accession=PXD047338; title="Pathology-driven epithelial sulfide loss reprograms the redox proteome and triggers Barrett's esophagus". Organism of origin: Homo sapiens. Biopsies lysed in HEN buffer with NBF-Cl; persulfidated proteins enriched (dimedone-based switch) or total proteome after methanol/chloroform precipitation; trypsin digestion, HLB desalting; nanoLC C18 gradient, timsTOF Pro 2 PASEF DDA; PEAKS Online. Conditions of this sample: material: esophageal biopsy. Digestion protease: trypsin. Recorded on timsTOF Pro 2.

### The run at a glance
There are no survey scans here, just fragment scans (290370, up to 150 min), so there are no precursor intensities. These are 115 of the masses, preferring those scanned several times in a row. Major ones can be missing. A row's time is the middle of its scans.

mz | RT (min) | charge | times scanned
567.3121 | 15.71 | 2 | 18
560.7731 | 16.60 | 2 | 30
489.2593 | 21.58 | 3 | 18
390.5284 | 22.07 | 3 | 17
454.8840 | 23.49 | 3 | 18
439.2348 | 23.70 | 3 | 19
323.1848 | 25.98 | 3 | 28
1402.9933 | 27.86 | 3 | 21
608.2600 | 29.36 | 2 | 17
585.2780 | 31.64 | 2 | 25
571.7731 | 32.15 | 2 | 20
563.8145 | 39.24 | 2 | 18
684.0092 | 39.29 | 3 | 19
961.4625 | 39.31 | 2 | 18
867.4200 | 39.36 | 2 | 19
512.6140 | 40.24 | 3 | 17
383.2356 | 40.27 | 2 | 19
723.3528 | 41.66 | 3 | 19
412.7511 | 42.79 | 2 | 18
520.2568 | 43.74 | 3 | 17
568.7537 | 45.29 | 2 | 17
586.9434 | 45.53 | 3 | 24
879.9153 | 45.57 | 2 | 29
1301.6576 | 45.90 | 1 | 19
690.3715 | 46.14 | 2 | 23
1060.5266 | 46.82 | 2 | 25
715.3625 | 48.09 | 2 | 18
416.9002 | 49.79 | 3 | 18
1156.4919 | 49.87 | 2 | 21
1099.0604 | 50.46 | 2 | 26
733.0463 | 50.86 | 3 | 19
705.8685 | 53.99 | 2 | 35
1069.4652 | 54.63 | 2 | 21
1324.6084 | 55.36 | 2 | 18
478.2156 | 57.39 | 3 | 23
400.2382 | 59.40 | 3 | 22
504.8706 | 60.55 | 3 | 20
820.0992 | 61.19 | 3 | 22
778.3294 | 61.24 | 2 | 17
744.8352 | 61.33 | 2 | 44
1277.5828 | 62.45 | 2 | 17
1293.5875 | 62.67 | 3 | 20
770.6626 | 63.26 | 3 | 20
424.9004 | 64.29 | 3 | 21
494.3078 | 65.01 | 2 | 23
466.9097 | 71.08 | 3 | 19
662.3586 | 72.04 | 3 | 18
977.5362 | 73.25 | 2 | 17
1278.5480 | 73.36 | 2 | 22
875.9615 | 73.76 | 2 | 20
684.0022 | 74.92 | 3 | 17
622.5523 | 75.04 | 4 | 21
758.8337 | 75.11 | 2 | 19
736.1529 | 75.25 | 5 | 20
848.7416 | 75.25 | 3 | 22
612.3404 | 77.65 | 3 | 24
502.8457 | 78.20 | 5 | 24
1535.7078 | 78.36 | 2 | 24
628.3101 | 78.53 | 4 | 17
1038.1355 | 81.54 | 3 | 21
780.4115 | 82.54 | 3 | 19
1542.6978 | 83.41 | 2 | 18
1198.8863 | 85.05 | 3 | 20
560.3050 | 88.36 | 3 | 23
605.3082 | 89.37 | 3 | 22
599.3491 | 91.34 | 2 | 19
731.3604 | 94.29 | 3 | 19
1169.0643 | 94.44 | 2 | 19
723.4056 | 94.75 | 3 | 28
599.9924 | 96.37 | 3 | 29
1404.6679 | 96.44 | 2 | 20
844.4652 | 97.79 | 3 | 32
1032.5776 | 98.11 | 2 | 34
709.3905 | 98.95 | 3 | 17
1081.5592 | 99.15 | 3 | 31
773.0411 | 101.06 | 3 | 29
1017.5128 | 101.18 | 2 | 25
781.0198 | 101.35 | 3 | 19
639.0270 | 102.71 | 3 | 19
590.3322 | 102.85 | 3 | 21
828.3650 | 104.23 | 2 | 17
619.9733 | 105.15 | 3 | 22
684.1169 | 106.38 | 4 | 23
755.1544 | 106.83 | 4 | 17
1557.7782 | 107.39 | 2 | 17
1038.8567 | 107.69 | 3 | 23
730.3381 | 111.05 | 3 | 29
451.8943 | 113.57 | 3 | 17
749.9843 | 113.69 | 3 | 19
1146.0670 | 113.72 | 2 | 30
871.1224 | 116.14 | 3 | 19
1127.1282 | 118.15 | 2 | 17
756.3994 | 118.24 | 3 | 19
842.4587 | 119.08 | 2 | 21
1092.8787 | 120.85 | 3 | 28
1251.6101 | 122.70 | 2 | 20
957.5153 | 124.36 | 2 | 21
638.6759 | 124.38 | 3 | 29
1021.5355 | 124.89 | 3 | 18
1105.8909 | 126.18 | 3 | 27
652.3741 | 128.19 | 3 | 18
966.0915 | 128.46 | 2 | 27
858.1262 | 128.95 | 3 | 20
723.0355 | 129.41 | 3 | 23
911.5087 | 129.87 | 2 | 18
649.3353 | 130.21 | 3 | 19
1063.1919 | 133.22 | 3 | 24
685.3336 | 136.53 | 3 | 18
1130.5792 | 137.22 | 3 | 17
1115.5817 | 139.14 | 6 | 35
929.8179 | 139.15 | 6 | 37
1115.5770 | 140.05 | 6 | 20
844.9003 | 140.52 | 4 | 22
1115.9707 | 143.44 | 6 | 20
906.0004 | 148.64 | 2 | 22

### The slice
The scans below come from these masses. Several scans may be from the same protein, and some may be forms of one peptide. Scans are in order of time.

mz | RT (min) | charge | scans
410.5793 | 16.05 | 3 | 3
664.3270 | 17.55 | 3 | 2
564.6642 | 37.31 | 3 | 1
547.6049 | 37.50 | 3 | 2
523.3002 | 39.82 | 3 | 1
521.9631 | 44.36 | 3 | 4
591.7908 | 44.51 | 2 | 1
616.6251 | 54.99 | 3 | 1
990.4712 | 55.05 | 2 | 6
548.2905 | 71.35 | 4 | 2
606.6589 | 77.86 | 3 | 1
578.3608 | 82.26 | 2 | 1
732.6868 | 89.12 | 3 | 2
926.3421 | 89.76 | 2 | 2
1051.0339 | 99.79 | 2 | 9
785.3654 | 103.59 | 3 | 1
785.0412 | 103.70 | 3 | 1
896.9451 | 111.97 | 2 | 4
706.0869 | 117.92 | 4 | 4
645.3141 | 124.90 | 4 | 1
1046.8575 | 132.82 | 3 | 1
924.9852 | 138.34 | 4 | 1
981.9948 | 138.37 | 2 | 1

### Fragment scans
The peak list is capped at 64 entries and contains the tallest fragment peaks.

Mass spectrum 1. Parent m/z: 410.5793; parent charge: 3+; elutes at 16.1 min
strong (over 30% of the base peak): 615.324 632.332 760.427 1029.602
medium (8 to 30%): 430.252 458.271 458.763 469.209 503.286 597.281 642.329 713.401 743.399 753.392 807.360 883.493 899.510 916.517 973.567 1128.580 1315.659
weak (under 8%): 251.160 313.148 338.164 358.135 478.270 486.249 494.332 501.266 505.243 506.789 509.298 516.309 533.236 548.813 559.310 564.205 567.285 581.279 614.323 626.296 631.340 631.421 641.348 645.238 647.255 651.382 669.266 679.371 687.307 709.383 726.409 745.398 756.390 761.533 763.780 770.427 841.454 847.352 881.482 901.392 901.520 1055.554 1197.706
Interpretation: SLLGVKENNKK
Match confidence: 99%
Annotation: 358.135: int ENN, 430.252: y(7)++, 458.763: y(8)++, 503.286: y(4), 506.789: y(9)-NH3++, 614.323: y(5)-H2O, 632.332: y(5), 743.399: y(6)-NH3, 760.427: y(6), 916.517: y(8), 1029.602: y(9)

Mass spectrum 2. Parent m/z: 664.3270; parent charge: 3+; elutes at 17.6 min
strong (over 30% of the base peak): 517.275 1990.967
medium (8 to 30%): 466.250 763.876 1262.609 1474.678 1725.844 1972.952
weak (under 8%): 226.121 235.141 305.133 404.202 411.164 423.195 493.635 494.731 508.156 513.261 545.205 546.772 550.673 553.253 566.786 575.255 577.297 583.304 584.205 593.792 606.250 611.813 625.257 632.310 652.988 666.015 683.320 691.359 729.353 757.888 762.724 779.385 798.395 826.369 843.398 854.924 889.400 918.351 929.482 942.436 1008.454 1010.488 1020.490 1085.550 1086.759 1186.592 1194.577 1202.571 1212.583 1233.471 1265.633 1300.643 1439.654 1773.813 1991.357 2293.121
Interpretation: HQTVPQNTGGKNPDPW(ox)AK
Match confidence: 60%
Also possible: HQTVPQNTGGKNPDP(ox)WAK 15%
Same sequence; the site is what is uncertain.
Annotation for the leading candidate: 466.250: b(4), 517.275: y(4), 593.792: y(11)++, 632.310: y(5), 691.359: b(6), 729.353: y(6), 826.369: y(7)-NH3, 843.398: y(7), 854.924: y(16)-NH3++, 889.400: b(8)-NH3, 1010.488: y(9)-H2O, 1020.490: b(10), 1085.550: y(10), 1186.592: y(11), 1262.609: b(12), 1300.643: y(12), 1474.678: b(14), 1725.844: y(16), 1773.813: b(16), 1990.967: p

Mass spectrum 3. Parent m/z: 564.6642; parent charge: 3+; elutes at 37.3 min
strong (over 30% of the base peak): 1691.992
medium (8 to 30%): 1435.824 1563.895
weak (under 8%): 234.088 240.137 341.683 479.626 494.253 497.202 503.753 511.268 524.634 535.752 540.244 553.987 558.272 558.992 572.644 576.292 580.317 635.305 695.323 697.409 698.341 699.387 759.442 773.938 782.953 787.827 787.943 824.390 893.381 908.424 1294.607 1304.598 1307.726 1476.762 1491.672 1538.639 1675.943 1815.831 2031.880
Interpretation: KQKQNRPIPQWIR
Match confidence: 90%
Annotation: 240.137: b(2)-NH3, 341.683: y(5)-NH3++, 558.992: p-NH3+++, 699.387: y(5), 759.442: b(12)++, 773.938: y(12)-NH3++, 1307.726: y(10), 1435.824: y(11), 1563.895: y(12)

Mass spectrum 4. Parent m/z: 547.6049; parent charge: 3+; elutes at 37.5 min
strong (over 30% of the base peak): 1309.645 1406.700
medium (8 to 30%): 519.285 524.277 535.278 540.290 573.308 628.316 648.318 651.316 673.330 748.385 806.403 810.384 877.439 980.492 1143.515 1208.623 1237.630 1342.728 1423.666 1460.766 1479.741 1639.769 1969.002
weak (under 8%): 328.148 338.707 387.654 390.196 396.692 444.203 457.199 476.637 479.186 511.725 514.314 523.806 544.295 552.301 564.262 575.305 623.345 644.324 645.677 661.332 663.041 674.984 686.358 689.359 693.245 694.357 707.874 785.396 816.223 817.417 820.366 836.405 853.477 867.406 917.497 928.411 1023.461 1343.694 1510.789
Interpretation: YAPTEVGLHEM(ox)HIK
Match confidence: 99%
Annotation: 328.148: int PTE, 396.692: y(6)-H2O++, 540.290: y(9)++, 544.295: y(4), 661.332: b(6), 673.330: y(5), 810.384: y(6), 980.492: y(8), 1208.623: y(10), 1309.645: y(11), 1406.700: y(12)

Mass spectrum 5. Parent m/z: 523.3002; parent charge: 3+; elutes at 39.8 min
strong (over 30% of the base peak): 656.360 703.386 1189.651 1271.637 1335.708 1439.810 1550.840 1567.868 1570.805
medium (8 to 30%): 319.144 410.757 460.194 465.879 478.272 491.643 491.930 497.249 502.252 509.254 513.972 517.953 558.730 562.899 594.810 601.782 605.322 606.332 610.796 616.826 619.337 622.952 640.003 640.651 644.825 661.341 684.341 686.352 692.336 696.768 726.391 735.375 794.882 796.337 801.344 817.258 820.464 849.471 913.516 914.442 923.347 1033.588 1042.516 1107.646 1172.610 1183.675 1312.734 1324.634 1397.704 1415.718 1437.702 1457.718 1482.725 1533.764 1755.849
Interpretation: QKQNRPIPQW(kyn)IR
Match confidence: 85%
Annotation: 478.272: y(3), 606.332: y(4), 656.360: y(10)++, 686.352: y(5)-NH3, 703.386: y(5), 735.375: b(6)-NH3, 913.516: y(7), 1183.675: y(9), 1439.810: y(11), 1567.868: p

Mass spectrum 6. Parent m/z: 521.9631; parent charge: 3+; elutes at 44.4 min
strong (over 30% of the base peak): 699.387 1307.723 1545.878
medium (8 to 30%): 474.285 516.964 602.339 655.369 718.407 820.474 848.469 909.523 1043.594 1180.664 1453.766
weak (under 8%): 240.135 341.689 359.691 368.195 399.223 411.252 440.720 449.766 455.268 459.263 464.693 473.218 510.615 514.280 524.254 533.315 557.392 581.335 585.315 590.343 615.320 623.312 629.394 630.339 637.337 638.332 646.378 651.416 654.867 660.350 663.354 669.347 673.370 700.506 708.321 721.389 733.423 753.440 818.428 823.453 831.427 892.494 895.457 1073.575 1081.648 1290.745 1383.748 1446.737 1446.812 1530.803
Interpretation: QKQNRPIPQWIR
Match confidence: 99%
Annotation: 240.135: b(2)-NH3, 341.689: y(5)-NH3++, 368.195: b(3)-NH3, 455.268: y(7)++, 474.285: y(3), 533.315: y(8)++, 585.315: y(4)-NH3, 590.343: y(9)++, 602.339: y(4), 630.339: b(10)-NH3++, 637.337: b(5)-H2O, 638.332: b(5)-NH3, 655.369: b(5), 699.387: y(5), 718.407: y(11)++, 848.469: b(7)-NH3, 892.494: y(7)-NH3, 909.523: y(7), 1073.575: b(9)-NH3, 1307.723: y(10)

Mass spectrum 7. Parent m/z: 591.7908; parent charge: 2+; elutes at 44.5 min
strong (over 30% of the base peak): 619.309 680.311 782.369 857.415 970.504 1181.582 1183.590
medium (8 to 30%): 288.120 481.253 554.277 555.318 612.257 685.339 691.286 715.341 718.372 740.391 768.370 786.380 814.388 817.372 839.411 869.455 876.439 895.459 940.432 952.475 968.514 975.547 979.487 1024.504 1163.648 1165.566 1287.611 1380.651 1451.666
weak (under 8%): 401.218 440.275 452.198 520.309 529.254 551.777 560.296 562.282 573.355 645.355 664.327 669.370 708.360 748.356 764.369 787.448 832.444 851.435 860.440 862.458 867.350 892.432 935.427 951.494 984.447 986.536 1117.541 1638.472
Interpretation: SAEIYPIM(ox)DK
Match confidence: 90%
Annotation: 288.120: b(3), 619.309: y(5), 718.372: y(6)-CH4SO, 764.369: y(6)-H2O, 782.369: y(6), 895.459: y(7), 1024.504: y(8)

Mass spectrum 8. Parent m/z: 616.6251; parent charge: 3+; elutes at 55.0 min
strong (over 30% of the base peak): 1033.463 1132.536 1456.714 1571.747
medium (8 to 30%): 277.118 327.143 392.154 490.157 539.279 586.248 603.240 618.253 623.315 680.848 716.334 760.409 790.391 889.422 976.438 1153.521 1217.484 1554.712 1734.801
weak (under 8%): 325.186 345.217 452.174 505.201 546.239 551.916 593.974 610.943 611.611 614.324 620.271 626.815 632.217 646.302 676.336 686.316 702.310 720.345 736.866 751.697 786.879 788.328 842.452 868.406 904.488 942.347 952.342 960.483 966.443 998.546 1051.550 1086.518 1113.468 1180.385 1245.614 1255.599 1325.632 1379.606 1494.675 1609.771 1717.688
Interpretation: no peptide assigned

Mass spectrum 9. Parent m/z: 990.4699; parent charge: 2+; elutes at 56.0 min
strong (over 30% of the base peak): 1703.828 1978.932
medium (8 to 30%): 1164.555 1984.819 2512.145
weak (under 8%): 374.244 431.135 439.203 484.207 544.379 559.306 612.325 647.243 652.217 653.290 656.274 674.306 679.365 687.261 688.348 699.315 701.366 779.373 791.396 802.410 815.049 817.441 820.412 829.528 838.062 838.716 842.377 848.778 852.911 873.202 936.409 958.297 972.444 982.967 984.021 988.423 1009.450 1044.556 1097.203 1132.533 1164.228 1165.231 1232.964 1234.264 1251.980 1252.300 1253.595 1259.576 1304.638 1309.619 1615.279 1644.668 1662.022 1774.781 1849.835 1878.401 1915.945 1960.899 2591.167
Interpretation: FEPSSQM(ox)IEVQEGQNLK
Match confidence: 90%
Annotation: 374.244: y(3), 936.409: b(8), 1304.638: y(11), 1703.828: y(15)

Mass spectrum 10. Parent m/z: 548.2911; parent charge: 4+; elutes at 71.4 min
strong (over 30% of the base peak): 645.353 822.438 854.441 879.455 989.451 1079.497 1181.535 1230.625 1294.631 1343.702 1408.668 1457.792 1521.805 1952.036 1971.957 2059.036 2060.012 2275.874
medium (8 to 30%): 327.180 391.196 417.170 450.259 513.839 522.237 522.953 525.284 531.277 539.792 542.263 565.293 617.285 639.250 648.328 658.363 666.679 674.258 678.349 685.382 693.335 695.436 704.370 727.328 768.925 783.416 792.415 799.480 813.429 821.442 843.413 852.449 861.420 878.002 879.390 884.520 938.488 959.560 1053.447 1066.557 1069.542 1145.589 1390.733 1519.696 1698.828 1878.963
Interpretation: LNSGLGQLILKEEM(ox)EKESR
Match confidence: 90%
Annotation: 391.196: y(3), 648.328: y(5), 704.370: y(11)++, 938.488: y(16)++, 989.451: y(8)-CH4SO, 1053.447: y(8), 1181.535: y(9), 1230.625: y(10)-CH4SO, 1294.631: y(10), 1343.702: y(11)-CH4SO, 1952.036: b(18)-CH4SO, 2059.036: y(18)-H2O, 2060.012: y(18)-NH3

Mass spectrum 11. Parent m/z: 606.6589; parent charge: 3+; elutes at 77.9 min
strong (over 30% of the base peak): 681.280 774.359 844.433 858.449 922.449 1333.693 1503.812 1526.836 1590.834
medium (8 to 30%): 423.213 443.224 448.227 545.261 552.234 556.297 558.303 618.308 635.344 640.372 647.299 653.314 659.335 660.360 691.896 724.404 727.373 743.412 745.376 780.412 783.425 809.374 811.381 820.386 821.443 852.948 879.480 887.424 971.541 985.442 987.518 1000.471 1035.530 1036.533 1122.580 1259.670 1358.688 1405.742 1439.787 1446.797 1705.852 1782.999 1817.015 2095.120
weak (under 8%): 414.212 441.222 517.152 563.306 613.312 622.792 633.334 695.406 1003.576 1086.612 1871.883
Interpretation: LNSGLGQLILKEEM(ox)EK
Match confidence: 99%
Annotation: 552.234: y(4), 653.314: b(7)-NH3, 681.280: y(5), 743.412: y(13)-H2O++, 745.376: y(6)-CH4SO, 783.425: b(8), 809.374: y(6), 844.433: y(15)-NH3++, 852.948: y(15)++, 879.480: b(9)-NH3, 922.449: y(7), 971.541: y(8)-CH4SO, 1035.530: y(8), 1036.533: y(8) M+1, 1259.670: y(10)-NH3, 1333.693: y(11), 1446.797: y(12), 1503.812: y(13), 1526.836: y(14)-CH4SO, 1590.834: y(14)

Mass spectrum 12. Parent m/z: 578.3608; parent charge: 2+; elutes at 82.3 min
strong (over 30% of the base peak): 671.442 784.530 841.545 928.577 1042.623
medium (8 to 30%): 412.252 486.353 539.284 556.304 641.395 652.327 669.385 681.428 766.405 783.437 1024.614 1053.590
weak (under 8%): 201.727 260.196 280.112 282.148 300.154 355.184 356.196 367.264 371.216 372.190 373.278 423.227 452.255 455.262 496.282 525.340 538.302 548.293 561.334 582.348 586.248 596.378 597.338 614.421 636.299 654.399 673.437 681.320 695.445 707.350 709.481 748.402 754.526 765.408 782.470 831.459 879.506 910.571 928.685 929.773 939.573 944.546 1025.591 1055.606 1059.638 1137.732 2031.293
Against scan 11, the neutral mass is about 662.25 Da lighter. Recurring here: that scan's b(8). Shifted by that mass: that scan's y(7) to 260.196 (y(2) here), y(8) to 373.278 (y(3) here), y(11) to 671.442 (y(6) here), y(13) to 841.545 (y(8) here), y(14) to 928.577 (y(9) here).
Interpretation: LNSGLGQLILK
Match confidence: 99%
Annotation: 260.196: y(2), 372.190: b(4), 373.278: y(3), 412.252: int LGQL, 614.421: y(5), 671.442: y(6), 766.405: b(8)-NH3, 783.437: b(8), 784.530: y(7), 841.545: y(8), 910.571: y(9)-H2O, 928.577: y(9), 1024.614: y(10)-H2O, 1025.591: y(10)-NH3, 1042.623: y(10)

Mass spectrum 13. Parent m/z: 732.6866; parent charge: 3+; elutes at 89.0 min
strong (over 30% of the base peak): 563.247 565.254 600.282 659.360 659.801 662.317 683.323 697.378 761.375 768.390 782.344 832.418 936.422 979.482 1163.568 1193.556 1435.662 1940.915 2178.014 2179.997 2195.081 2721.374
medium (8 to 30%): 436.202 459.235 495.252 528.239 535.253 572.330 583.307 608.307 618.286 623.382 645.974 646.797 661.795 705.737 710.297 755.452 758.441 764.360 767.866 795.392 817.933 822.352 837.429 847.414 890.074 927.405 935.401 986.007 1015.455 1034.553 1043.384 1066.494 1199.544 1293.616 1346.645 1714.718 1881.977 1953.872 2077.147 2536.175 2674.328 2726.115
Interpretation: IETDHWPGPPSFAVVGPDM(ox)K
Match confidence: 90%
Annotation: 563.247: y(5), 600.282: b(11)-H2O++, 662.317: y(6), 761.375: y(7), 767.866: b(14)++, 782.344: b(6), 832.418: y(8), 936.422: b(8), 979.482: y(9), 1015.455: b(9)-H2O, 1163.568: y(11), 1199.544: b(11)-H2O, 1435.662: b(13)

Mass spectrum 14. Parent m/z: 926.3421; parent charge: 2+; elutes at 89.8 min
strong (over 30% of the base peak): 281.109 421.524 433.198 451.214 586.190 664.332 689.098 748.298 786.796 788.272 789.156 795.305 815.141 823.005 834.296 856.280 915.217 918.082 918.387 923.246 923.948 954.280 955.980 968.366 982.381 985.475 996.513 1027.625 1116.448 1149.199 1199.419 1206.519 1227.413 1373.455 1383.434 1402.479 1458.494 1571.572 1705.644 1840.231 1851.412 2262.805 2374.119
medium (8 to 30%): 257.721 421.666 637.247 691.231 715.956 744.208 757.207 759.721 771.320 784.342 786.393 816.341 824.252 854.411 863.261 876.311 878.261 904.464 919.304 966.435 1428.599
Interpretation: EESEESDEDM(ox)GFGLFD
Match confidence: 90%
Annotation: 281.109: y(2), 433.198: y(4)-H2O, 451.214: y(4), 586.190: b(5)-H2O, 691.231: b(6), 784.342: y(7)-H2O, 788.272: b(7)-H2O, 1383.434: b(12)-H2O, 1458.494: b(13), 1571.572: b(14)

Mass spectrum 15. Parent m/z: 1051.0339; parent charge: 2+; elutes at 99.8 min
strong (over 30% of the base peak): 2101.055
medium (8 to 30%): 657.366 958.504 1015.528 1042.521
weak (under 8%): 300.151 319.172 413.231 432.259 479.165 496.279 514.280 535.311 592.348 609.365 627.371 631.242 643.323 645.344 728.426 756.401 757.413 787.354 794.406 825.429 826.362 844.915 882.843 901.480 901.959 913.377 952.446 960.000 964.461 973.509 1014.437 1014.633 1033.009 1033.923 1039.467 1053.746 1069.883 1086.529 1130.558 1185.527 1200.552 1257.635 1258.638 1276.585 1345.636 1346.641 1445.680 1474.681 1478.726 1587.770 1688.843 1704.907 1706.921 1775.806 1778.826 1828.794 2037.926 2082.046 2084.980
Interpretation: EGIITIESQDGGPFPQLGSR
Match confidence: 99%
Annotation: 300.151: b(3), 319.172: y(3), 432.259: y(4), 496.279: b(5)-H2O, 514.280: b(5), 609.365: b(6)-H2O, 627.371: b(6), 657.366: y(6), 756.401: b(7), 794.406: y(15)++, 825.429: b(8)-H2O, 844.915: y(16)++, 901.480: y(8), 958.504: y(9), 1015.528: y(10), 1042.521: p-NH3++, 1086.529: b(10), 1130.558: y(11), 1200.552: b(12), 1258.638: y(12), 1345.636: y(13), 1474.681: y(14), 1587.770: y(15), 1688.843: y(16), 2101.055: p

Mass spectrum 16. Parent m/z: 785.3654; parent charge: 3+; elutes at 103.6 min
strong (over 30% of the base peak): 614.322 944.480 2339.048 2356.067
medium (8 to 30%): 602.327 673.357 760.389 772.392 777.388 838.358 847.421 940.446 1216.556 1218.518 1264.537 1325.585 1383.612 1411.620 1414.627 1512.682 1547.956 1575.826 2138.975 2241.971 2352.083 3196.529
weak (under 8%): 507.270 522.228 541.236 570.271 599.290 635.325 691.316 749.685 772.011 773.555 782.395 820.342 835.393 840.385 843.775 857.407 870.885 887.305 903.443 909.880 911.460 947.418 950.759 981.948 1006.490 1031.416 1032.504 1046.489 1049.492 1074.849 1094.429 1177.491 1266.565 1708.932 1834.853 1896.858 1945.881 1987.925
Interpretation: Q(deam)KDFLDGVYAFEYYPSTPGR
Match confidence: 40%
Also possible: QKDFLDGVYAFEYYPSTPGR with an M+1 precursor 30%
The extra dalton could be deamidation or an isotope peak.
Annotation for the leading candidate: 614.322: y(6), 777.388: y(7), 870.885: b(14)++, 940.446: y(8), 1049.492: b(9)-H2O, 1216.556: y(10), 1834.853: y(16)

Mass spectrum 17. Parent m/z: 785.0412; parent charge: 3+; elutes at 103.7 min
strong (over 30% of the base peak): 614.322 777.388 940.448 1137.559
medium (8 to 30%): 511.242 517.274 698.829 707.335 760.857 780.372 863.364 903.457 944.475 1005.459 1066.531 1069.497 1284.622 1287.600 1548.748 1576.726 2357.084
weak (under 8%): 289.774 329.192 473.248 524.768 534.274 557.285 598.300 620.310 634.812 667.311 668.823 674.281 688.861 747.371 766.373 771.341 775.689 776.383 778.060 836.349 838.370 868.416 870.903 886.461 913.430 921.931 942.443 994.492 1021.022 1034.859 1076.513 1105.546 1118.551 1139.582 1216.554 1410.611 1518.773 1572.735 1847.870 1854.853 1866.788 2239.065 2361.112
Interpretation: QKDFLDGVYAFEYYPSTPGR
Match confidence: 99%
Annotation: 329.192: y(3), 517.274: y(5), 524.768: b(9)-H2O++, 614.322: y(6), 698.829: b(12)-NH3++, 707.335: b(12)++, 747.371: b(6), 766.373: y(13)-H2O++, 777.388: y(7), 903.457: b(8), 940.448: y(8), 1066.531: b(9), 1069.497: y(9), 1137.559: b(10), 1216.554: y(10), 1284.622: b(11), 1287.600: y(11), 1576.726: b(13)

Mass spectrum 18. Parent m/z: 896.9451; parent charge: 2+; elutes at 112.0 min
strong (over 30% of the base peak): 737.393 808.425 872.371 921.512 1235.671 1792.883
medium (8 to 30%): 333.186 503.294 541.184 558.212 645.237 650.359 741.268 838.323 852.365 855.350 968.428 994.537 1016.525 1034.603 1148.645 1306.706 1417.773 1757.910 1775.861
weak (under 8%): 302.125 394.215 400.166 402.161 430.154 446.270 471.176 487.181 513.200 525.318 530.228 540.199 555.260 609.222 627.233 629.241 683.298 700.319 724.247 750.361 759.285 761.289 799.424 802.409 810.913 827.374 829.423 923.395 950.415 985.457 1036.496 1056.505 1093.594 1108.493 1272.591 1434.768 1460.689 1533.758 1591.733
Interpretation: GDADQASNILASFGLSAR
Match confidence: 99%
Annotation: 333.186: y(3), 402.161: int DQAS, 430.154: int DADQ, 446.270: y(4), 487.181: b(5), 503.294: y(5), 540.199: b(6)-H2O, 541.184: b(6)-NH3, 558.212: b(6), 627.233: b(7)-H2O, 645.237: b(7), 650.359: y(6), 737.393: y(7), 741.268: b(8)-H2O, 759.285: b(8), 802.409: y(16)-NH3++, 808.425: y(8), 810.913: y(16)++, 855.350: b(9)-NH3, 872.371: b(9), 921.512: y(9), 968.428: b(10)-NH3, 985.457: b(10), 1034.603: y(10), 1056.505: b(11), 1148.645: y(11), 1235.671: y(12), 1272.591: b(13)-H2O, 1306.706: y(13), 1434.768: y(14), 1460.689: b(15), 1792.883: p

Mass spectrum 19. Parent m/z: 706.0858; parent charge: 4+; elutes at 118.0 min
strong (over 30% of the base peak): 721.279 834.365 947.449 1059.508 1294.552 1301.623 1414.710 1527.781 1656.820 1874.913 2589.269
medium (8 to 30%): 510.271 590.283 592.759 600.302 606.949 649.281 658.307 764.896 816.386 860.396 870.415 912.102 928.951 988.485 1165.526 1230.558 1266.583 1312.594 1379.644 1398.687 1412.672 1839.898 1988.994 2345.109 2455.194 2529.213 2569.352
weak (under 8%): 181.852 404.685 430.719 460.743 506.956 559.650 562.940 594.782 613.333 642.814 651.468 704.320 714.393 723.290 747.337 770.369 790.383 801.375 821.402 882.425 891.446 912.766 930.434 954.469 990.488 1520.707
Interpretation: SM(ox)GGKEDLIW(diox)ELLNQAQEHFGKDK
Match confidence: 90%
Annotation: 430.719: y(7)++, 642.814: y(11)-NH3++, 704.320: b(12)++, 721.279: b(7), 770.369: b(8)-CH4SO, 834.365: b(8), 912.102: y(23)+++, 928.951: y(15)-H2O++, 930.434: b(9)-NH3, 947.449: b(9), 988.485: y(8), 1059.508: y(9), 1165.526: b(10), 1230.558: b(11)-CH4SO, 1294.552: b(11), 1301.623: y(11), 1414.710: y(12), 1520.707: b(13), 1527.781: y(13), 1656.820: y(14), 1874.913: y(15), 2345.109: y(19), 2455.194: y(20)-H2O

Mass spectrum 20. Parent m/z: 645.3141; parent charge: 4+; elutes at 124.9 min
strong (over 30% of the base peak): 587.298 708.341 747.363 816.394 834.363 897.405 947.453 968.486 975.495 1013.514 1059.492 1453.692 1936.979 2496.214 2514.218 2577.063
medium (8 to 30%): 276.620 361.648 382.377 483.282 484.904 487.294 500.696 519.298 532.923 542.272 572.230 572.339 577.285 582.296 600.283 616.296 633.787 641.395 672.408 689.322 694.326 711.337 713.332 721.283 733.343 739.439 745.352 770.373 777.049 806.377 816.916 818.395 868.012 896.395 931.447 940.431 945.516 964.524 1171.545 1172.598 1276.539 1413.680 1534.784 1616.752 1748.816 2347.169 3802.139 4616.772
Interpretation: SM(ox)GGKEDLIW(diox)ELLNQAQEHFGK
Match confidence: 30%
Annotation: 577.285: y(10)-H2O++, 582.296: y(14)+++, 600.283: y(5)-NH3, 721.283: b(7), 745.352: y(6), 770.373: b(8)-CH4SO, 806.377: a(8), 816.394: y(7), 834.363: b(8), 947.453: b(9), 1172.598: y(20)++, 1276.539: b(11)-H2O, 1616.752: b(14)-H2O

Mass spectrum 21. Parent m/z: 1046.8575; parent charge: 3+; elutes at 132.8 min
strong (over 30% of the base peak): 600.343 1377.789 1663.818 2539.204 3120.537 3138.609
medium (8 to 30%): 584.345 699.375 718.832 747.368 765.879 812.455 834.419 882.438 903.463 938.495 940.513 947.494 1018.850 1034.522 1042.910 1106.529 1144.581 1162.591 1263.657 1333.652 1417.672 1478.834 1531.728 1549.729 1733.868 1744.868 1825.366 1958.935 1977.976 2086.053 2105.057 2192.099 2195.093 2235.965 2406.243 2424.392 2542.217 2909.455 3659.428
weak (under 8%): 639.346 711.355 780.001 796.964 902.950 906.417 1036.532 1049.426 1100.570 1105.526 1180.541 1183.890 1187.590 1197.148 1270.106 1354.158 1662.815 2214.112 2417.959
Interpretation: no confident match

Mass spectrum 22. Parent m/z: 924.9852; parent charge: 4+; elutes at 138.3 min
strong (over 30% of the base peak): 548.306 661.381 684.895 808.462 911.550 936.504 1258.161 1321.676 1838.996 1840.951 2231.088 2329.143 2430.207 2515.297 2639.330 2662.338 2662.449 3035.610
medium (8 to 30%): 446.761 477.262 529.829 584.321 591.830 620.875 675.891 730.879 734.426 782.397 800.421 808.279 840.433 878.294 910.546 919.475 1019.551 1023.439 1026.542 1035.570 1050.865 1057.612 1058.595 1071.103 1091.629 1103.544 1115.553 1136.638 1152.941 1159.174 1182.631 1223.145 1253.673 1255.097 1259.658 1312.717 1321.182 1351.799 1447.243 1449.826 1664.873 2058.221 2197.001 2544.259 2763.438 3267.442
Interpretation: AGLTLKPQTFPLTVTNRPM(ox)M(ox)DVAFVQFLASVSGK
Match confidence: 90%
Annotation: 446.761: b(9)-H2O++, 477.262: y(5), 548.306: y(6), 591.830: y(11)++, 661.381: y(7), 675.891: b(13)-H2O++, 684.895: b(13)++, 734.426: b(14)++, 782.397: b(21)+++, 808.462: y(8), 910.546: b(9), 919.475: y(9)-NH3, 936.504: y(9), 1035.570: y(10), 1057.612: b(10), 1115.553: y(20)++, 1136.638: b(11)-H2O, 1182.631: y(11), 1253.673: y(12), 1258.161: b(23)++, 1449.826: b(14)-H2O, 2329.143: y(21), 2430.207: y(22), 2515.297: b(23), 2662.338: b(24)

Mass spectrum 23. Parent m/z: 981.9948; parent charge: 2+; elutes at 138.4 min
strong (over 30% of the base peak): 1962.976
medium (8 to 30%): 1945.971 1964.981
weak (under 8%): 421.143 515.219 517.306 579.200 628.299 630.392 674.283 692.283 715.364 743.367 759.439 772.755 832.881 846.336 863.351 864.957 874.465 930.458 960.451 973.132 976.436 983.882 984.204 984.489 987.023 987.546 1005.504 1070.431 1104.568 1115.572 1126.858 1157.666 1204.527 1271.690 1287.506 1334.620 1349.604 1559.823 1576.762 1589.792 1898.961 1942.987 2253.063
Interpretation: SM(ox)GEGTINGLLDELLQTR
Match confidence: 99%
Annotation: 421.143: b(4), 517.306: y(4), 579.200: b(6), 630.392: y(5), 674.283: b(7)-H2O, 692.283: b(7), 759.439: y(6), 846.336: b(9)-NH3, 863.351: b(9), 864.957: y(16)++, 874.465: y(7), 976.436: b(10), 987.546: y(8), 1157.666: y(10), 1271.690: y(11), 1962.976: p

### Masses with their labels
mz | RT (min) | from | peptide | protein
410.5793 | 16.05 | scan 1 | SLLGVKENNKK | RNPS1
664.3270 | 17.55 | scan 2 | HQTVPQNTGGKNPDPW(ox)AK (uncertain) | TF, if the peptide is right
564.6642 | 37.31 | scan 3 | KQKQNRPIPQWIR | RPL39P5 (or a close relative)
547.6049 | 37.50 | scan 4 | YAPTEVGLHEM(ox)HIK | FLNB
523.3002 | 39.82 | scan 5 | QKQNRPIPQW(kyn)IR | RPL39P5 (or a close relative)
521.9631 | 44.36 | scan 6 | QKQNRPIPQWIR | RPL39P5 (or a close relative)
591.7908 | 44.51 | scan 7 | SAEIYPIM(ox)DK | CASP1
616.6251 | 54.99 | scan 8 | unassigned | -
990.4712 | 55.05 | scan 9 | FEPSSQM(ox)IEVQEGQNLK | NOMO1 (or a close relative)
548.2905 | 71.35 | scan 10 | LNSGLGQLILKEEM(ox)EKESR | ABLIM1
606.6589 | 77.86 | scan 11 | LNSGLGQLILKEEM(ox)EK | ABLIM1
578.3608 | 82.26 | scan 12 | LNSGLGQLILK | ABLIM1
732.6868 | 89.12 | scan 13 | IETDHWPGPPSFAVVGPDM(ox)K | ABLIM1
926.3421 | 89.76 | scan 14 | EESEESDEDM(ox)GFGLFD | RPLP0 (or a close relative)
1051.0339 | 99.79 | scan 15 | EGIITIESQDGGPFPQLGSR | ITGB4
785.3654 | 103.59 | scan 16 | Q(deam)KDFLDGVYAFEYYPSTPGR (only a guess) | FLNB, if the peptide is right
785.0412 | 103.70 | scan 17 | QKDFLDGVYAFEYYPSTPGR | FLNB
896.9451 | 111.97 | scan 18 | GDADQASNILASFGLSAR | MATR3
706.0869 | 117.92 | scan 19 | SM(ox)GGKEDLIW(diox)ELLNQAQEHFGKDK | TF
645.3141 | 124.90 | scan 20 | SM(ox)GGKEDLIW(diox)ELLNQAQEHFGK (only a guess) | TF, if the peptide is right
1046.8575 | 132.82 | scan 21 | unassigned | -
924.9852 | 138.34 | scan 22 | AGLTLKPQTFPLTVTNRPM(ox)M(ox)DVAFVQFLASVSGK | NOMO1
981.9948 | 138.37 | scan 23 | SM(ox)GEGTINGLLDELLQTR | CASP1 (or a close relative)

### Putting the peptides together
- Scans 3, 5 and 6: 2 peptides of Putative ribosomal protein eL39-like 5 (RPL39P5, Q59GN2). These scans cover residues 16-28 of its 51 residues. Each could also come from a close relative.
- Scans 4 and 17: 2 peptides of Filamin-B (FLNB, O75369). These scans cover residues 503-522 and 1788-1801 of its 2602 residues. Scan 16 may belong here too.
- Scans 7 and 23: 2 peptides of Caspase-1 (CASP1, P29466). These scans cover residues 16-33 and 149-158 of its 404 residues. 1 of the peptides could also come from a close relative.
- Scans 9 and 22: 2 peptides of BOS complex subunit NOMO1 (NOMO1, Q15155). These scans cover residues 475-508 and 935-951 of its 1222 residues. 1 of the peptides could also come from a close relative.
- Scans 10, 11, 12 and 13: 4 peptides of Actin-binding LIM protein 1 (ABLIM1, O14639). These scans cover residues 564-583 and 610-628 of its 778 residues.